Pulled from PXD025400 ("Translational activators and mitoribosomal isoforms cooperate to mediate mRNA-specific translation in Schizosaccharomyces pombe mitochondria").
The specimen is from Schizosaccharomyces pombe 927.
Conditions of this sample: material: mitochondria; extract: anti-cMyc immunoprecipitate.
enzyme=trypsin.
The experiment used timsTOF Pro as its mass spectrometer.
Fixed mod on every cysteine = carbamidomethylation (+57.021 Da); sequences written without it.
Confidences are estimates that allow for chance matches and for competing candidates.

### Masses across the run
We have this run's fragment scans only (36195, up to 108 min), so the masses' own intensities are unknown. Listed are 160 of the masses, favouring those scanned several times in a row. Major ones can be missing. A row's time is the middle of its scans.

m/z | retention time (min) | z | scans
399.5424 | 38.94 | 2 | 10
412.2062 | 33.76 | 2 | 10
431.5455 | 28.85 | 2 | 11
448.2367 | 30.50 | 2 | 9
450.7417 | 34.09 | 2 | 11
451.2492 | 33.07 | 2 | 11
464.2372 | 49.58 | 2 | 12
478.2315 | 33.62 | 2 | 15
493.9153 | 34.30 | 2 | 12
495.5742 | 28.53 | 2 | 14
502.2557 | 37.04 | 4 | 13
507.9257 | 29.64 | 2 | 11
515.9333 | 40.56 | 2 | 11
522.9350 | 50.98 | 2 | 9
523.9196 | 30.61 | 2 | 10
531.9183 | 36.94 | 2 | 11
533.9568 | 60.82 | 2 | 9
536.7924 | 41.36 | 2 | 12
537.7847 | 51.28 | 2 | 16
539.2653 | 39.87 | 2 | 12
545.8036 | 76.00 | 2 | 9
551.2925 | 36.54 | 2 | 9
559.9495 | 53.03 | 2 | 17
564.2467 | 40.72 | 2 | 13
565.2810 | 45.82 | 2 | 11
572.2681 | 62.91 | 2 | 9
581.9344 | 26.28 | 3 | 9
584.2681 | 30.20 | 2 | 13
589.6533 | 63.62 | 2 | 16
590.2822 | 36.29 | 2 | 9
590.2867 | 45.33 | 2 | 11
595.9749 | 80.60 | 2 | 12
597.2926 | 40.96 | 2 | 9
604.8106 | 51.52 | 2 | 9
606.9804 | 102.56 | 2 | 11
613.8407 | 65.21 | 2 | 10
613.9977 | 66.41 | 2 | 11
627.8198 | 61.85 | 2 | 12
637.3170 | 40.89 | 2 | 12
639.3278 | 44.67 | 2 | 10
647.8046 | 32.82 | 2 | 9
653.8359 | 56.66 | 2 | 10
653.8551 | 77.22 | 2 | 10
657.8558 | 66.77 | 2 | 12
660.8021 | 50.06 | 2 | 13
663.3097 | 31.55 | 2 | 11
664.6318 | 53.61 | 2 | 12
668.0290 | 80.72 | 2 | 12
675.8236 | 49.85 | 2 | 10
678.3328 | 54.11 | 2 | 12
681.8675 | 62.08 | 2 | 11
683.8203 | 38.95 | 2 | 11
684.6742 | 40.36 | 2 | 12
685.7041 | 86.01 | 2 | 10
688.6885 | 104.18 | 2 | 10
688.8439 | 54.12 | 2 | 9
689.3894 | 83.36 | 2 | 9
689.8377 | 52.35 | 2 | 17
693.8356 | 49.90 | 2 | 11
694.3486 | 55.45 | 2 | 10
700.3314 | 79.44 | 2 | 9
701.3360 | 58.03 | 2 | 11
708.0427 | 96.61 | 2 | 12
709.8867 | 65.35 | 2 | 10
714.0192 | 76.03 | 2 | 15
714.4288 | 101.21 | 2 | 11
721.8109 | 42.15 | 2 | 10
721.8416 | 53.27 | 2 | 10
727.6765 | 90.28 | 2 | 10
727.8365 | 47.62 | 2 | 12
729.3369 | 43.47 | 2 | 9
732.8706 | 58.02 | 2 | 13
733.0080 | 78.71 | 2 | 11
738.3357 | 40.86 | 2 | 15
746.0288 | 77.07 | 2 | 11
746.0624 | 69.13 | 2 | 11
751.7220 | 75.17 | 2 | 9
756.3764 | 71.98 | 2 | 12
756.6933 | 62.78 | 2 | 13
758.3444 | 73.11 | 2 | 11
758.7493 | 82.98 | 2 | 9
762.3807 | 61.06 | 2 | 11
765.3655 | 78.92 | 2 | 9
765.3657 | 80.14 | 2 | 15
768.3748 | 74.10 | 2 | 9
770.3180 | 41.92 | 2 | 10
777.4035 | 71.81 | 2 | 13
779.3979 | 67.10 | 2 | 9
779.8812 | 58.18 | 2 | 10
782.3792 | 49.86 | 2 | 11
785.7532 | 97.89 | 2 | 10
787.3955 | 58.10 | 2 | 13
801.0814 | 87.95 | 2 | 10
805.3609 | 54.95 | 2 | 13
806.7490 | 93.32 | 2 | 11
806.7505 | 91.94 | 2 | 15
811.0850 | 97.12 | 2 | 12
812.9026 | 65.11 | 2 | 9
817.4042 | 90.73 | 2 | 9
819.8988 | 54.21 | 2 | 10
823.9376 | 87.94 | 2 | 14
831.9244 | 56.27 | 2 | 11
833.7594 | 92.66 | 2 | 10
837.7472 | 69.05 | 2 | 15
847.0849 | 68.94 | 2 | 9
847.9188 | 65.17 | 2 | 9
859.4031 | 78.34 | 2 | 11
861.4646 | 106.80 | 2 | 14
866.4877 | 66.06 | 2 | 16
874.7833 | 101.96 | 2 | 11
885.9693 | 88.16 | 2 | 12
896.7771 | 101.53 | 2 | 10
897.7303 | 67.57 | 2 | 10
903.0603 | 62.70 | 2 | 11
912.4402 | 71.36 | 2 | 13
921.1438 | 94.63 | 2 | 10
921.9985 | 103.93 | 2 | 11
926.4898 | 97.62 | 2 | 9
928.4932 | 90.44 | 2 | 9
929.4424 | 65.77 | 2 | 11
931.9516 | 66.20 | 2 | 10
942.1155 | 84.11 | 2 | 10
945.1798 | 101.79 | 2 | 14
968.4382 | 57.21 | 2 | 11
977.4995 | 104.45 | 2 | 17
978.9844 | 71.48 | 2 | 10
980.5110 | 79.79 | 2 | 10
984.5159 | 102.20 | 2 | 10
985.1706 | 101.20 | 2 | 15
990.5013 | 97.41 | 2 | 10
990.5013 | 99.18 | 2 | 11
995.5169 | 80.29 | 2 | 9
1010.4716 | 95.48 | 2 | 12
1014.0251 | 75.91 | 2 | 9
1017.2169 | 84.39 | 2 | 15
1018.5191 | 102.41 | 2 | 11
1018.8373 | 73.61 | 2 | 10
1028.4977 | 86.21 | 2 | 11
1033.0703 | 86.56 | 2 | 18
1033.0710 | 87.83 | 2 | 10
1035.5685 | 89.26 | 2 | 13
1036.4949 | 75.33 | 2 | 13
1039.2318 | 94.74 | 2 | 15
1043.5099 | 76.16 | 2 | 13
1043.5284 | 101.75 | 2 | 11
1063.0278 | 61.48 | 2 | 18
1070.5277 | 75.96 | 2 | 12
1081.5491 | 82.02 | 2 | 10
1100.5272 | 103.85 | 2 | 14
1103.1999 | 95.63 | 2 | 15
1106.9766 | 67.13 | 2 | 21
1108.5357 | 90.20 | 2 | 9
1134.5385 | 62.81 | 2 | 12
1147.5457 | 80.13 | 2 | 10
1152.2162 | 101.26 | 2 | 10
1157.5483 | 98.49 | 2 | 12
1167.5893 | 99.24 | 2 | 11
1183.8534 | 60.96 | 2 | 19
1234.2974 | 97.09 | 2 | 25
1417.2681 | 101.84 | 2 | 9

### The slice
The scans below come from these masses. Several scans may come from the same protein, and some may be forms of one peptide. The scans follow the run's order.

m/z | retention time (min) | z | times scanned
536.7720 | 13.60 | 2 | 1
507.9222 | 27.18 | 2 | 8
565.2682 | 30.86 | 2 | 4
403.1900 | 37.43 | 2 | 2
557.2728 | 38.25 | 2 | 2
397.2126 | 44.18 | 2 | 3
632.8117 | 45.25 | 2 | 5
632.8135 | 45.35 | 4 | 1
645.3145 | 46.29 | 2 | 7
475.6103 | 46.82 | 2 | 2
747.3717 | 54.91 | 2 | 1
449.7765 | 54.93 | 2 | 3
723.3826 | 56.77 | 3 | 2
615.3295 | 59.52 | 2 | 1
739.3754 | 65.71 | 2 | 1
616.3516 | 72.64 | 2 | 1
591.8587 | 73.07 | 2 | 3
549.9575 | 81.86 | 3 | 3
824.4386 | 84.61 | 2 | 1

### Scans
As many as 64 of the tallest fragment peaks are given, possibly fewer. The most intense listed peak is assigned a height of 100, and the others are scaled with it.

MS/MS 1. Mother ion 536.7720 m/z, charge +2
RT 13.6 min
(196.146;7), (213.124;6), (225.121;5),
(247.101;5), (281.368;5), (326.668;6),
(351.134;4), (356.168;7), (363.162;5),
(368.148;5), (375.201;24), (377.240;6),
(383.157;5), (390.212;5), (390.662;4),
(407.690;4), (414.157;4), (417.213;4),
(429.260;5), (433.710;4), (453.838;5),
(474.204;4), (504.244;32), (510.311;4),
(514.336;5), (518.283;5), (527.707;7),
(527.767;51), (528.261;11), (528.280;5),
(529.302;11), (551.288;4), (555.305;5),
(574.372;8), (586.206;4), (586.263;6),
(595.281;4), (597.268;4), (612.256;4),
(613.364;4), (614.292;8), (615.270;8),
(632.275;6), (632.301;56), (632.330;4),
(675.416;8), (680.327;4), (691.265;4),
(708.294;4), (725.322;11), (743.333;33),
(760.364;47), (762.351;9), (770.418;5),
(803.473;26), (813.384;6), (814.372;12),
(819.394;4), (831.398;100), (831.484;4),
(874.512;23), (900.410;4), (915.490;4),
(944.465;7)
Fragment annotation: 225.121 b2-NH3; 375.201 y3; 407.690 y7-NH3++; 504.244 y4; 527.767 precursor-H2O++; 528.261 precursor-NH3++; 551.288 b5-H2O; 614.292 y5-H2O; 615.270 y5-NH3; 632.301 y5; 743.333 y6-NH3; 760.364 y6; 813.384 y7-H2O; 814.372 y7-NH3; 831.398 y7
Rank 1: QIAQQEAER
Estimated confidence: near certain, 99%
Source protein: Prohibitin-1 (phb1, Q9P7H3)

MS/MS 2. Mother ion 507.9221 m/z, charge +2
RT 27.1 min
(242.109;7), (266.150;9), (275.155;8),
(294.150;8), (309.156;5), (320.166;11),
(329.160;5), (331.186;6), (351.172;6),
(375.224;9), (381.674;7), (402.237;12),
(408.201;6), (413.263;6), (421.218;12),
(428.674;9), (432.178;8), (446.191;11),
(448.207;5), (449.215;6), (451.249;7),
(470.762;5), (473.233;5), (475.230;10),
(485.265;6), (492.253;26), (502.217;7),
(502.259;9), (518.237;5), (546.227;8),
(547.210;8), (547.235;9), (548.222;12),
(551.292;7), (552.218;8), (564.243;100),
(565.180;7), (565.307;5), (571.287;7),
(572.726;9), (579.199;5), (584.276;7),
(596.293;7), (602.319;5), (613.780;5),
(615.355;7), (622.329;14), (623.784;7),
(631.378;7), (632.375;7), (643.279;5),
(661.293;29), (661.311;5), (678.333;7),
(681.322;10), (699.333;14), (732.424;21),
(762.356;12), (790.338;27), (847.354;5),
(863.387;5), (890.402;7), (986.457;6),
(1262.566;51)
Fragment annotation: none
Rank 1: unassigned

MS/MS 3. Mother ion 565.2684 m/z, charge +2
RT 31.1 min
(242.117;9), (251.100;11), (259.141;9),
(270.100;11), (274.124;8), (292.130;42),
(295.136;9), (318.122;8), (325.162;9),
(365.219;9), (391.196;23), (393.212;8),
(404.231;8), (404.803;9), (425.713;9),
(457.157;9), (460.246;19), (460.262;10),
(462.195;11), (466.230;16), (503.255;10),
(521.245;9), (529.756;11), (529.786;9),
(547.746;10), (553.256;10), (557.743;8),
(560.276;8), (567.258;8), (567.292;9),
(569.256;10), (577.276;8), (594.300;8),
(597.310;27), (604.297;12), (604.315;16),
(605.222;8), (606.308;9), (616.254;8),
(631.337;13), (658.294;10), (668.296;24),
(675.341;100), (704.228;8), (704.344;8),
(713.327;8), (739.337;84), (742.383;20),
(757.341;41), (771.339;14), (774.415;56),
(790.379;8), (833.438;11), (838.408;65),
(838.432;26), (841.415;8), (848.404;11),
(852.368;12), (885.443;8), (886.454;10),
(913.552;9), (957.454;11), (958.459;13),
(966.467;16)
Fragment annotation: 292.130 b2; 391.196 b3; 503.255 y5-CH4SO; 567.258 y5; 668.296 y6; 675.341 y7-CH4SO; 739.337 y7; 774.415 y8-CH4SO; 790.379 b8-H2O; 838.408 y8; 966.467 y9
Rank 1: YQVATSSAM(ox)R
Estimated confidence: near certain, 99%
Source protein: Uncharacterized mitochondrial carrier C4G8.08 (SPAC4G8.08, Q09834)

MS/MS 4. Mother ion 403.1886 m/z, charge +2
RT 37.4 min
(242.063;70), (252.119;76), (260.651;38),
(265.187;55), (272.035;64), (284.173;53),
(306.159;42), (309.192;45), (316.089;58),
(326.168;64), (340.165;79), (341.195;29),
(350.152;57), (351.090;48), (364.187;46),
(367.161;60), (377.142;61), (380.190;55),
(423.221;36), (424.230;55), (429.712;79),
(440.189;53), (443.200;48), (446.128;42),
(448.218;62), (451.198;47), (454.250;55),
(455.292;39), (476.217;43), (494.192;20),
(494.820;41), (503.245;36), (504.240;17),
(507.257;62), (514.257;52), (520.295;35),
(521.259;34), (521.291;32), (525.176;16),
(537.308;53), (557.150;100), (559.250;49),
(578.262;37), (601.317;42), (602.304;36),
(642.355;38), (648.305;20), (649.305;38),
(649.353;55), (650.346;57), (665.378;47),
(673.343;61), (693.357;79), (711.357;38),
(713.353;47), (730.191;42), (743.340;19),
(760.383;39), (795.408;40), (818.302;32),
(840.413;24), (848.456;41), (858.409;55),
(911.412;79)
Fragment annotation: none
Rank 1: no peptide assigned

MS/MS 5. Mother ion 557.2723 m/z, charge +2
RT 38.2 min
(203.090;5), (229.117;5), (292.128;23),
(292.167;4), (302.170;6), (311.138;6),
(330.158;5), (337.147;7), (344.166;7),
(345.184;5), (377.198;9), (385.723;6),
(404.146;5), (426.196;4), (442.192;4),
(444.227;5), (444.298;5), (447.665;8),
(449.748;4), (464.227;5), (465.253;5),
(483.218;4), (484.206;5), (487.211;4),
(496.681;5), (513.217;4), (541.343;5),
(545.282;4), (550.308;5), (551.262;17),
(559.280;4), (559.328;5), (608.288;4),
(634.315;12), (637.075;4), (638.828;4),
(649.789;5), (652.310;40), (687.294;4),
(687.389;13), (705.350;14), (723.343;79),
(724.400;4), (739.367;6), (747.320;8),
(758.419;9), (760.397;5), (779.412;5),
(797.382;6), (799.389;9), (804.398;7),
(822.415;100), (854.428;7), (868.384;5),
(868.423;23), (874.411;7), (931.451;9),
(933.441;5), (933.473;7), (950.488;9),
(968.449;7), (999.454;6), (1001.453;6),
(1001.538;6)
Against scan 3, the neutral mass is about 15.99 Da lighter. Shared peaks include that scan's b2. Moved by the same mass: scan 3's y5 to 551.262, y6 to 652.310, y7 to 723.343, y8 to 822.415, y9 to 950.488.
Fragment annotation: 292.128 b2; 377.198 y3; 444.227 b4-H2O; 464.227 y4; 545.282 b5-H2O; 551.262 y5; 652.310 y6; 723.343 y7; 804.398 y8-H2O; 822.415 y8; 933.441 y9-NH3; 950.488 y9
Rank 1: YQVATSSAMR
Estimated confidence: near certain, 99%
Source protein: Uncharacterized mitochondrial carrier C4G8.08 (SPAC4G8.08, Q09834)

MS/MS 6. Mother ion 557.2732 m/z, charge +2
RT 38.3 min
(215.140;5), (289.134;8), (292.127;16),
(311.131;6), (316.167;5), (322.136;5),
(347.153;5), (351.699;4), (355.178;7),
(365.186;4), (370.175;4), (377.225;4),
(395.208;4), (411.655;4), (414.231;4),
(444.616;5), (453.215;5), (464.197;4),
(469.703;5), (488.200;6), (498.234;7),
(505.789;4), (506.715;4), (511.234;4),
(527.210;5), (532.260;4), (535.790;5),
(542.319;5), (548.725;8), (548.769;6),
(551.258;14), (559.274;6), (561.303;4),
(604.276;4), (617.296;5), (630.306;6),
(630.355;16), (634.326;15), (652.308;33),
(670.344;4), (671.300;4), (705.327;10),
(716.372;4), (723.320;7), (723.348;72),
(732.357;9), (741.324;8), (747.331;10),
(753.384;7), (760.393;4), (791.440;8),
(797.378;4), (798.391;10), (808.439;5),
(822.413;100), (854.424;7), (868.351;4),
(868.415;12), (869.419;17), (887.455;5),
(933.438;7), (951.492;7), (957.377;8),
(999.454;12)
The same precursor as scan 5 and at about the same time. The peaks in common include scan 5's b2, y5, y6, y7 and y8.
Fragment annotation: 289.134 y2-NH3; 292.127 b2; 347.153 internal ATSS; 548.769 precursor-NH3++; 551.258 y5; 652.308 y6; 705.327 y7-H2O; 723.348 y7; 822.413 y8; 933.438 y9-NH3
Rank 1: YQVATSSAMR
Estimated confidence: very likely, 90%
Source protein: Uncharacterized mitochondrial carrier C4G8.08 (SPAC4G8.08, Q09834)

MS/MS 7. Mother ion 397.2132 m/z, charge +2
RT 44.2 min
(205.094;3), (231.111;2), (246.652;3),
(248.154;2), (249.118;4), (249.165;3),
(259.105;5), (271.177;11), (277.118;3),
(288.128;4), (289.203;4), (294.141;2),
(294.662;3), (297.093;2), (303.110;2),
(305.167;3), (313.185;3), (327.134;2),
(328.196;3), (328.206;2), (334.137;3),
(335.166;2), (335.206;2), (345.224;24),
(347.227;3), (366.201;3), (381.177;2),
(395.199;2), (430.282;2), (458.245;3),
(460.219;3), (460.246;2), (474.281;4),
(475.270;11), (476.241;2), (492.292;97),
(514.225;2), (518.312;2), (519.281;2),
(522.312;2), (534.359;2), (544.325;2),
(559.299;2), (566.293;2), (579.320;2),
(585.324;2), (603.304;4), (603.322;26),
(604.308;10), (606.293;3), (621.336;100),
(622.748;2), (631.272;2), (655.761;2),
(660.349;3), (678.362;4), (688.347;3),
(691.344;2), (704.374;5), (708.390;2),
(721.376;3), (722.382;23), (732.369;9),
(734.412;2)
Fragment annotation: 246.652 y4++; 259.105 internal EF-H2O; 271.177 y2-NH3; 277.118 internal EF; 328.196 y3-NH3; 334.137 internal EFG; 345.224 y3; 474.281 y4-H2O; 475.270 y4-NH3; 492.292 y4; 603.322 y5-H2O; 604.308 y5-NH3; 621.336 y5; 704.374 y6-H2O; 722.382 y6
Rank 1: ATEFGIR
Estimated confidence: near certain, 98%
Source protein: Prohibitin-1 (phb1, Q9P7H3)

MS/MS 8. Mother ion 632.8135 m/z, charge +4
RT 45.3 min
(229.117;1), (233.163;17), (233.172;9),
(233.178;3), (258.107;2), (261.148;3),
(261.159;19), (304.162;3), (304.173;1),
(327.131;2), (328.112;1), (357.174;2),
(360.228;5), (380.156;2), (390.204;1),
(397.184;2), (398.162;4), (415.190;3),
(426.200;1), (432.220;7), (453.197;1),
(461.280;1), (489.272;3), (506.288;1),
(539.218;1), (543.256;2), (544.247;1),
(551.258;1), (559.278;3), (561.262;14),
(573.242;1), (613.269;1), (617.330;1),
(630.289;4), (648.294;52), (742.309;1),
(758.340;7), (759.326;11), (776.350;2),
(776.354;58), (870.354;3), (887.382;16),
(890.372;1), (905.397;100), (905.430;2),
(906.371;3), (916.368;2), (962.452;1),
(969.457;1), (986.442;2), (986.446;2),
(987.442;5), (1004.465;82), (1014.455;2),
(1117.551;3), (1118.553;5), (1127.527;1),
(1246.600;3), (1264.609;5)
Fragment annotation: 229.117 internal VE; 233.163 internal FL-CO; 258.107 internal QE; 261.159 internal FL; 304.162 y2; 360.228 internal FLV; 415.190 y3-NH3; 432.220 y3; 453.197 y7++; 489.272 internal FLVE; 543.256 y4-H2O; 559.278 y9++; 561.262 y4; 630.289 y5-H2O; 648.294 y5; 758.340 y6-H2O; 759.326 y6-NH3; 776.354 y6; 887.382 y7-H2O; 905.397 y7; 986.446 y8-H2O; 987.442 y8-NH3; 1004.465 y8; 1117.551 y9; 1246.600 y10-H2O; 1264.609 y10
Rank 1: (pyro)-QIAQQEAERARFLVEQSEQER
Estimated confidence: very likely, 90%
Source protein: Prohibitin-1 (phb1, Q9P7H3)

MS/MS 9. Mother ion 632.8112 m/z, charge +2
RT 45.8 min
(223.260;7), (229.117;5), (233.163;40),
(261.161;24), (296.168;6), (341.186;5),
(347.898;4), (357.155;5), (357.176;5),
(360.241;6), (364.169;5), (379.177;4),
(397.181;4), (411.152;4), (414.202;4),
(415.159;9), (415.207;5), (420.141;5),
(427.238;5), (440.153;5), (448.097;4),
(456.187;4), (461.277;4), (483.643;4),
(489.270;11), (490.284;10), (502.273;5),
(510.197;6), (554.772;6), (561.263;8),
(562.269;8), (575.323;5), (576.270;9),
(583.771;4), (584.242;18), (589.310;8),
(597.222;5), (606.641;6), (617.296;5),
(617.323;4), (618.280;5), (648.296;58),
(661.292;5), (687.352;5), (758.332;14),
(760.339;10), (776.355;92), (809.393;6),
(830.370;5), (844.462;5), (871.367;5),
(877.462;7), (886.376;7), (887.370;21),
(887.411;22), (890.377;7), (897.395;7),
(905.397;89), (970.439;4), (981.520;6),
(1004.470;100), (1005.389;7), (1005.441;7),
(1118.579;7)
Against scan 8, the neutral mass is about 1263.62 Da lighter. Shared peaks include that scan's y4, y5, y6, y7 and y8.
Fragment annotation: 229.117 internal VE; 233.163 a2; 261.161 b2; 357.176 internal VEQ; 461.277 a4; 489.270 b4; 561.263 y4; 648.296 y5; 776.355 y6; 905.397 y7; 1004.470 y8
Rank 1: FLVEQSEQER
Estimated confidence: near certain, 99%
Source protein: Prohibitin-1 (phb1, Q9P7H3)

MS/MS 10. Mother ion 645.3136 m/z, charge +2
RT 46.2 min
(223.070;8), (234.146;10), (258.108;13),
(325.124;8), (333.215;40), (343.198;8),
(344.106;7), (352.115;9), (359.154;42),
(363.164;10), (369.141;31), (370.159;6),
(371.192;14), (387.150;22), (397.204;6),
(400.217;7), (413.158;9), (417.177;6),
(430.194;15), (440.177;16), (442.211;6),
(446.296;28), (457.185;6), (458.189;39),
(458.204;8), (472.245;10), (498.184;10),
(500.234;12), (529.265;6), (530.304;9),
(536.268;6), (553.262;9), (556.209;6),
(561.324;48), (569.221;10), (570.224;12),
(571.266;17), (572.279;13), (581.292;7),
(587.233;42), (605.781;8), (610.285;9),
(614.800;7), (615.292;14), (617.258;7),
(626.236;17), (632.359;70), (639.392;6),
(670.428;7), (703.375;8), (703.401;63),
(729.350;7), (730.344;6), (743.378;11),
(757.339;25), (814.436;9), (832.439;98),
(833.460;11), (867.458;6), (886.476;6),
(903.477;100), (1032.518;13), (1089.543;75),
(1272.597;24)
Fragment annotation: 234.146 y2; 258.108 b3; 333.215 y3; 343.198 y7-H2O++; 359.154 a4; 369.141 b4-H2O; 371.192 internal AADI; 387.150 b4; 430.194 a5; 440.177 b5-H2O; 446.296 y4; 458.189 b5; 536.268 y11-H2O++; 561.324 y5; 569.221 b6-H2O; 587.233 b6; 632.359 y6; 703.401 y7; 814.436 y8-H2O; 832.439 y8; 903.477 y9; 1032.518 y10; 1089.543 y11
Rank 1: AEGEAEAADIVSK
Estimated confidence: near certain, 99%
Source protein: Prohibitin-1 (phb1, Q9P7H3)

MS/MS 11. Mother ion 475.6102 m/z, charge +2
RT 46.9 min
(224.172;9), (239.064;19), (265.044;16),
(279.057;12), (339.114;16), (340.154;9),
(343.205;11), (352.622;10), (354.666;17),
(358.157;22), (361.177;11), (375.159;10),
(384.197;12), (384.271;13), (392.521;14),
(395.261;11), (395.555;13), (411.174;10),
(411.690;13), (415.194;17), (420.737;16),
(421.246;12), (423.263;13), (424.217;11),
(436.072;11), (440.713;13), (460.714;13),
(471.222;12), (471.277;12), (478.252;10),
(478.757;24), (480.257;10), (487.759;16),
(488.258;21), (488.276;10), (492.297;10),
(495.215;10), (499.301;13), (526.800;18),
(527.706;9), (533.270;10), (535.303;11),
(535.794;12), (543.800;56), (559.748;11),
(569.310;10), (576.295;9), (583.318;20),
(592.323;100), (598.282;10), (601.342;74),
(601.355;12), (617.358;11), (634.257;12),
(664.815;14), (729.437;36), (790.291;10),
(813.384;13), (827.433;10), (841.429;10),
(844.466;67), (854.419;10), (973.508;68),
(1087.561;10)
Fragment annotation: none
Rank 1: no peptide assigned

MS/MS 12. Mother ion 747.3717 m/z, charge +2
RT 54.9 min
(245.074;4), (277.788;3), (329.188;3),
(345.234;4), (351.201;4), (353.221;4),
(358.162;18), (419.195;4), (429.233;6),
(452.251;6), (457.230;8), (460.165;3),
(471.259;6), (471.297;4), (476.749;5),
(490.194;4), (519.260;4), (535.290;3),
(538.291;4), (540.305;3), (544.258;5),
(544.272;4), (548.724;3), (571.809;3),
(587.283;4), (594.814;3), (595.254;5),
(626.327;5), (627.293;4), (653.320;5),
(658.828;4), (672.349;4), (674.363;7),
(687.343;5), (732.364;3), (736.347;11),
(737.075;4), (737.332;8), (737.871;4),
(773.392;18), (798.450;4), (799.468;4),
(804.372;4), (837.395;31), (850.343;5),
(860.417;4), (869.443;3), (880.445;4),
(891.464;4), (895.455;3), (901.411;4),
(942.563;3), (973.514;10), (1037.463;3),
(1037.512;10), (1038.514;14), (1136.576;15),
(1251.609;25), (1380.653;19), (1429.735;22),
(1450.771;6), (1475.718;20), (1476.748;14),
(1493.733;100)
Fragment annotation: 351.201 y3; 358.162 b3; 429.233 a4; 452.251 y4; 457.230 b4; 519.260 y9++; 535.290 y5-CH4SO; 544.258 b5; 672.349 y6-CH4SO; 736.347 y6; 773.392 y7-CH4SO; 837.395 y7; 895.455 b8; 973.514 y9-CH4SO; 1037.512 y9; 1136.576 y10; 1251.609 y11; 1380.653 y12; 1493.733 precursor
Rank 1: LEDVSITHM(ox)TFGK
Estimated confidence: near certain, 99%
Source protein: Prohibitin-1 (phb1, Q9P7H3)

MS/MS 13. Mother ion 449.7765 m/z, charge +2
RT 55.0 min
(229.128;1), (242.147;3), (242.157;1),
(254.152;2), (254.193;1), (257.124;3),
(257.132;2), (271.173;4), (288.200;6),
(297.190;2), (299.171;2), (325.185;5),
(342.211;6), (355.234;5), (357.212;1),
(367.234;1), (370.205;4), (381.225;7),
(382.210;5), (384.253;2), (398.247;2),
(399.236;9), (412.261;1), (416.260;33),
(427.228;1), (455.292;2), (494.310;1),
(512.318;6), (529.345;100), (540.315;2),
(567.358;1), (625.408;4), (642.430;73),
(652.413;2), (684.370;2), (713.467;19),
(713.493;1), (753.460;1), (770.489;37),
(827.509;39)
Fragment annotation: 229.128 a4; 257.124 b4; 271.173 y2-NH3; 288.200 y2; 299.171 internal GGAL; 342.211 a5; 355.234 internal LIQ; 370.205 b5; 398.247 y3-H2O; 399.236 y3-NH3; 416.260 y3; 512.318 y4-NH3; 529.345 y4; 625.408 y5-NH3; 642.430 y5; 713.467 y6; 753.460 y7-NH3; 770.489 y7; 827.509 y8
Rank 1: AGGALIQIR
Estimated confidence: near certain, 99%
Source protein: Prohibitin-1 (phb1, Q9P7H3)

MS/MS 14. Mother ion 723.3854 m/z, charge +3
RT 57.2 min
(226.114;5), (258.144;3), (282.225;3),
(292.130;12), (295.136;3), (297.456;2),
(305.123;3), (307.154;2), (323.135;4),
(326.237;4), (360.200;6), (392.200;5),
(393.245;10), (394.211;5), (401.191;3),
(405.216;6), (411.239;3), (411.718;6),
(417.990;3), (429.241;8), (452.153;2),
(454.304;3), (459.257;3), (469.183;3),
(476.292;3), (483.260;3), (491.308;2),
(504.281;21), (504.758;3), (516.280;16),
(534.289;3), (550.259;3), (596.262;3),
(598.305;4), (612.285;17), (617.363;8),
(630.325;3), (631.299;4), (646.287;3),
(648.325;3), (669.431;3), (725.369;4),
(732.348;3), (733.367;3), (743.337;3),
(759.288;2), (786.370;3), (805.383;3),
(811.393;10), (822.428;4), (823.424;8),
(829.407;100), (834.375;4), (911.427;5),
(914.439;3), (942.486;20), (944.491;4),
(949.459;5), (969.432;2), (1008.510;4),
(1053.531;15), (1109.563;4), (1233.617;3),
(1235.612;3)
Fragment annotation: none
Rank 1: unidentified
A peptide near this m/z would explain some peaks: IVYQIPTDSPQGK/2 at m/z 723.39, with 504.281 b4; 516.280 y5; 617.363 b5; 732.348 y7; 829.407 y8; 942.486 y9; 1233.617 y11

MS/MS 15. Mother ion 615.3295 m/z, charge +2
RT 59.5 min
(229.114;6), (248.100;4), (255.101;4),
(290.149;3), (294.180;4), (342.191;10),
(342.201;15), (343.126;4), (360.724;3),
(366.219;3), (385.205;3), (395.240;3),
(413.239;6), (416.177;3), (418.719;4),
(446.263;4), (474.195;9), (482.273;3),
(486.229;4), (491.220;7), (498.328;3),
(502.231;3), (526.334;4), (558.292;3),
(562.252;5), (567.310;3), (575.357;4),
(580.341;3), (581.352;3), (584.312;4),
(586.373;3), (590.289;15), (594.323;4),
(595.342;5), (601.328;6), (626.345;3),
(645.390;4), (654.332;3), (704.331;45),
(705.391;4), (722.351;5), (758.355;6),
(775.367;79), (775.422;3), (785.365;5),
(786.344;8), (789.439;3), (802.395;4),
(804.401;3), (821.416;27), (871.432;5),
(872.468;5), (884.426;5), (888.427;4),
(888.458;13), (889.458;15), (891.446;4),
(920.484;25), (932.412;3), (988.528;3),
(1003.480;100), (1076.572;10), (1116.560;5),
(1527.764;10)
Fragment annotation: 290.149 y2; 342.201 b3; 413.239 internal IDIA; 416.177 internal VNSD; 474.195 y4-NH3; 491.220 y4; 590.289 y5; 704.331 y6; 775.367 y7; 871.432 y8-NH3; 888.458 y8; 889.458 y8 13C; 1003.480 y9; 1116.560 y10
Rank 1: LIDIANVNSDR
Estimated confidence: near certain, 99%
Source protein: Malonyl CoA-acyl carrier protein transacylase, mitochondrial (mct1, O13698)

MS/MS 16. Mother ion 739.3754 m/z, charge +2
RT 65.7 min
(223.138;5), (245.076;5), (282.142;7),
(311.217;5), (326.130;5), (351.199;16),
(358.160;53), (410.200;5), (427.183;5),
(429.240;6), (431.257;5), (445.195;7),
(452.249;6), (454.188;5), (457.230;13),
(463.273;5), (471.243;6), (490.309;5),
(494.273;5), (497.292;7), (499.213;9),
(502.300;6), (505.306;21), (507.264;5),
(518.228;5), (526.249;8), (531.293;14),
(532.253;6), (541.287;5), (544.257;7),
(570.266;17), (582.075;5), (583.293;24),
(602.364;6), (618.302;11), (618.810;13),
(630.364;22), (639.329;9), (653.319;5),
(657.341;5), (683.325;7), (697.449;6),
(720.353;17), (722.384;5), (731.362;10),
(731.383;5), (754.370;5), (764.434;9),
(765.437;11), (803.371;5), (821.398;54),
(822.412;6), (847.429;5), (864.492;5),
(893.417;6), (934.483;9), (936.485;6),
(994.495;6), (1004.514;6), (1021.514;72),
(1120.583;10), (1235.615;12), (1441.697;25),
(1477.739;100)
Against scan 12, this peptide measures about 15.99 Da lighter. Shared peaks include scan 12's b3, b4, b5, y3 and y4. Shifted by that mass: that scan's y6 to 720.353, y7 to 821.398, y9 to 1021.514, y10 to 1120.583, y11 to 1235.615.
Fragment annotation: 245.076 internal ED; 351.199 y3; 358.160 b3; 452.249 y4; 457.230 b4; 526.249 b5-H2O; 544.257 b5; 583.293 y5; 618.302 y11++; 639.329 b6-H2O; 657.341 b6; 720.353 y6; 803.371 y7-H2O; 821.398 y7; 934.483 y8; 1021.514 y9; 1120.583 y10; 1235.615 y11; 1477.739 precursor
Rank 1: LEDVSITHMTFGK
Estimated confidence: near certain, 99%
Source protein: Prohibitin-1 (phb1, Q9P7H3)

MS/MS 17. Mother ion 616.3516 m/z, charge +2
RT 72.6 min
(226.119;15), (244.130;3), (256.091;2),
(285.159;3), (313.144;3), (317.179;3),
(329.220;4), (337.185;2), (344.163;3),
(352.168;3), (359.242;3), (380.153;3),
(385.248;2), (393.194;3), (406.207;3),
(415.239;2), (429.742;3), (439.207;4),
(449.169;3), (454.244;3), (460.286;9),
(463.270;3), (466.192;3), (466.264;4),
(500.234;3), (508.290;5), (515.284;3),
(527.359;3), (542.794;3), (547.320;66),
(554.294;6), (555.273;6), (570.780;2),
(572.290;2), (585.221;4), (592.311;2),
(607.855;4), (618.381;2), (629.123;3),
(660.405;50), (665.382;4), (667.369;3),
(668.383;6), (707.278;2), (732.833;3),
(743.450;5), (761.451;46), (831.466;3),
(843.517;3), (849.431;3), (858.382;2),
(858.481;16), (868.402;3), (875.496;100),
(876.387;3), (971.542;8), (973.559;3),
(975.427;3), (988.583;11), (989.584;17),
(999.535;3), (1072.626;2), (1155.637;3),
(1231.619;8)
Fragment annotation: 226.119 b3-H2O; 244.130 b3; 359.242 y3; 429.742 y8-NH3++; 460.286 y4; 547.320 y5; 554.294 b6-H2O; 555.273 b6-NH3; 660.405 y6; 667.369 b7-H2O; 743.450 y7-H2O; 761.451 y7; 858.481 y8-NH3; 875.496 y8; 971.542 y9-NH3; 988.583 y9
Rank 1: GSVINTISTLAR
Estimated confidence: near certain, 99%
Source protein: Uncharacterized mitochondrial carrier C4G8.08 (SPAC4G8.08, Q09834)

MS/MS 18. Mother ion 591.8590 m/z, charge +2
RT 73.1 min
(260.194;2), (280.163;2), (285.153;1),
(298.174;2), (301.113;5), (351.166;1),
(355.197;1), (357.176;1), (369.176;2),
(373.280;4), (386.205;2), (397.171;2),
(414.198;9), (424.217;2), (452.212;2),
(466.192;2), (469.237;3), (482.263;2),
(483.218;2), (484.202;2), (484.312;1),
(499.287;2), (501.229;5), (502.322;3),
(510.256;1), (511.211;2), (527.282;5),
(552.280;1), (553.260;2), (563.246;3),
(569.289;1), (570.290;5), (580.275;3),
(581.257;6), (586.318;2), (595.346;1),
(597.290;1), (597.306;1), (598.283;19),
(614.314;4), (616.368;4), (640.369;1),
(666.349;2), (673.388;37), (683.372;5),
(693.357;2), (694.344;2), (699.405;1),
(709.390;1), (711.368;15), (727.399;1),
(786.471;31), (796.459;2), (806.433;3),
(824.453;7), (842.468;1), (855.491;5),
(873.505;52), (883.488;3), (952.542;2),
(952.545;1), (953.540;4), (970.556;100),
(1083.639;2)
Fragment annotation: 260.194 y2; 298.174 internal LPS; 301.113 internal GNE; 355.197 internal PSIG; 357.176 internal NEI; 373.280 y3; 414.198 internal IGNE; 469.237 internal PSIGN; 484.312 y4-H2O; 502.322 y4; 598.283 internal PSIGNE; 616.368 y5; 673.388 y6; 786.471 y7; 855.491 y8-H2O; 873.505 y8; 952.545 y9-H2O; 970.556 y9; 1083.639 y10
Rank 1: VLPSIGNEILK
Estimated confidence: near certain, 99%
Source protein: Prohibitin-1 (phb1, Q9P7H3)

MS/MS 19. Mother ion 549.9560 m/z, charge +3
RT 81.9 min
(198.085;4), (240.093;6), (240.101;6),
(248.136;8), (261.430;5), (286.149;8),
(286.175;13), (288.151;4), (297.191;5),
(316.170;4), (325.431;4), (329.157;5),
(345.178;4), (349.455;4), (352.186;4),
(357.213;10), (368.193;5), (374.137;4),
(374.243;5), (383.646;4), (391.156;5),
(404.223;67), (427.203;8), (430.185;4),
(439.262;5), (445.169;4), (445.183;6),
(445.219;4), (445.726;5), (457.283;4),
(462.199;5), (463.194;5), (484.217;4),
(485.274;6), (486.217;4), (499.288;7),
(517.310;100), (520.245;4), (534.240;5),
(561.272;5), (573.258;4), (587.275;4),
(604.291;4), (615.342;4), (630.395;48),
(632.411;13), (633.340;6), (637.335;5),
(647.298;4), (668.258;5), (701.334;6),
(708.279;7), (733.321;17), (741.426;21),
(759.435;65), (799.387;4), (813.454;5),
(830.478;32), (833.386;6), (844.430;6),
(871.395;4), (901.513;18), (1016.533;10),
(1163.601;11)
Fragment annotation: 286.149 y2-NH3; 286.175 b3; 357.213 b4; 404.223 y3; 462.199 internal AQFD; 485.274 b5; 517.310 y4; 630.395 y5; 637.335 y11-H2O++; 741.426 y6-H2O; 759.435 y6; 813.454 y7-NH3; 830.478 y7; 901.513 y8; 1016.533 y9; 1163.601 y10
Rank 1: SVVAQFDAAELITQR
Estimated confidence: very likely, 90%
Source protein: Prohibitin-1 (phb1, Q9P7H3)

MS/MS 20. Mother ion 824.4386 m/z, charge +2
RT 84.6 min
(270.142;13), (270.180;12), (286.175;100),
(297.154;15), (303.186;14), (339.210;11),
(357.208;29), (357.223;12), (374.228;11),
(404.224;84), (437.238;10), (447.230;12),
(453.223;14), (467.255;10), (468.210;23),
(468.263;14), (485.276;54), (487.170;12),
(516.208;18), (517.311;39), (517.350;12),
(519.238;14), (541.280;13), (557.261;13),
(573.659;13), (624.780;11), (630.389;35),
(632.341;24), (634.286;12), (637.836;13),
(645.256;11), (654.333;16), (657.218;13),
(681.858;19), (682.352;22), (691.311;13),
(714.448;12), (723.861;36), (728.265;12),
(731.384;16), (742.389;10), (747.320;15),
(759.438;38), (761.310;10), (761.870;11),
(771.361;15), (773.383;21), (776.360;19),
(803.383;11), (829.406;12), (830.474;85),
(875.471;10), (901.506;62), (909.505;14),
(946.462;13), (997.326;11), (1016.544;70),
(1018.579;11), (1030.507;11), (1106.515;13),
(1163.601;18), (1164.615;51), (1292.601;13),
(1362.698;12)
The same neutral mass as scan 19, in a different charge state, but 3 min later. Recurring here: that scan's y3, y4, y5, y6, y7, y8, y9 and y10.
Fragment annotation: 270.180 internal VVA; 286.175 b3; 357.208 b4; 404.224 y3; 467.255 b5-H2O; 485.276 b5; 517.311 y4; 630.389 y5; 632.341 b6; 681.858 y12++; 731.384 y13++; 759.438 y6; 830.474 y7; 901.506 y8; 1016.544 y9; 1163.601 y10; 1362.698 y12
Rank 1: SVVAQFDAAELITQR
Estimated confidence: near certain, 99%
Source protein: Prohibitin-1 (phb1, Q9P7H3)

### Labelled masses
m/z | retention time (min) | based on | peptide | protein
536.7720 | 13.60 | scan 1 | QIAQQEAER | phb1
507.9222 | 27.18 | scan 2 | unlabelled | -
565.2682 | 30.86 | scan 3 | YQVATSSAM(ox)R | SPAC4G8.08
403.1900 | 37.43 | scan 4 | unlabelled | -
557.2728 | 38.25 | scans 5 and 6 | YQVATSSAMR | SPAC4G8.08
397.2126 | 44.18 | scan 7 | ATEFGIR | phb1
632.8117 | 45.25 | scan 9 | FLVEQSEQER | phb1
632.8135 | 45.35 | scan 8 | (pyro)-QIAQQEAERARFLVEQSEQER | phb1
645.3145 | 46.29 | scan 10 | AEGEAEAADIVSK | phb1
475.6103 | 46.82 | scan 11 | unlabelled | -
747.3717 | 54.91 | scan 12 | LEDVSITHM(ox)TFGK | phb1
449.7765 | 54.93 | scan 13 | AGGALIQIR | phb1
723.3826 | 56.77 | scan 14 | unlabelled | -
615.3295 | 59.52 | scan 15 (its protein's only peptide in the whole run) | LIDIANVNSDR | mct1 (rests on one peptide)
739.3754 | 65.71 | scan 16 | LEDVSITHMTFGK | phb1
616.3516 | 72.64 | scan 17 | GSVINTISTLAR | SPAC4G8.08
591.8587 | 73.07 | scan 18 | VLPSIGNEILK | phb1
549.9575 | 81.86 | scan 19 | SVVAQFDAAELITQR | phb1
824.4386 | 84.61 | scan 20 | SVVAQFDAAELITQR | phb1

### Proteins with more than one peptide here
- Scans 1, 7, 8, 9, 10, 12, 13, 16, 18, 19 and 20: 9 peptides of Prohibitin-1 (phb1, Q9P7H3). These scans cover residues 117-142, 157-176, 186-206, 213-225 and 230-238 of its 282 residues.
- Scans 3, 5, 6 and 17: 2 peptides of Uncharacterized mitochondrial carrier C4G8.08 (SPAC4G8.08, Q09834). These scans cover residues 117-128 and 201-210 of its 271 residues.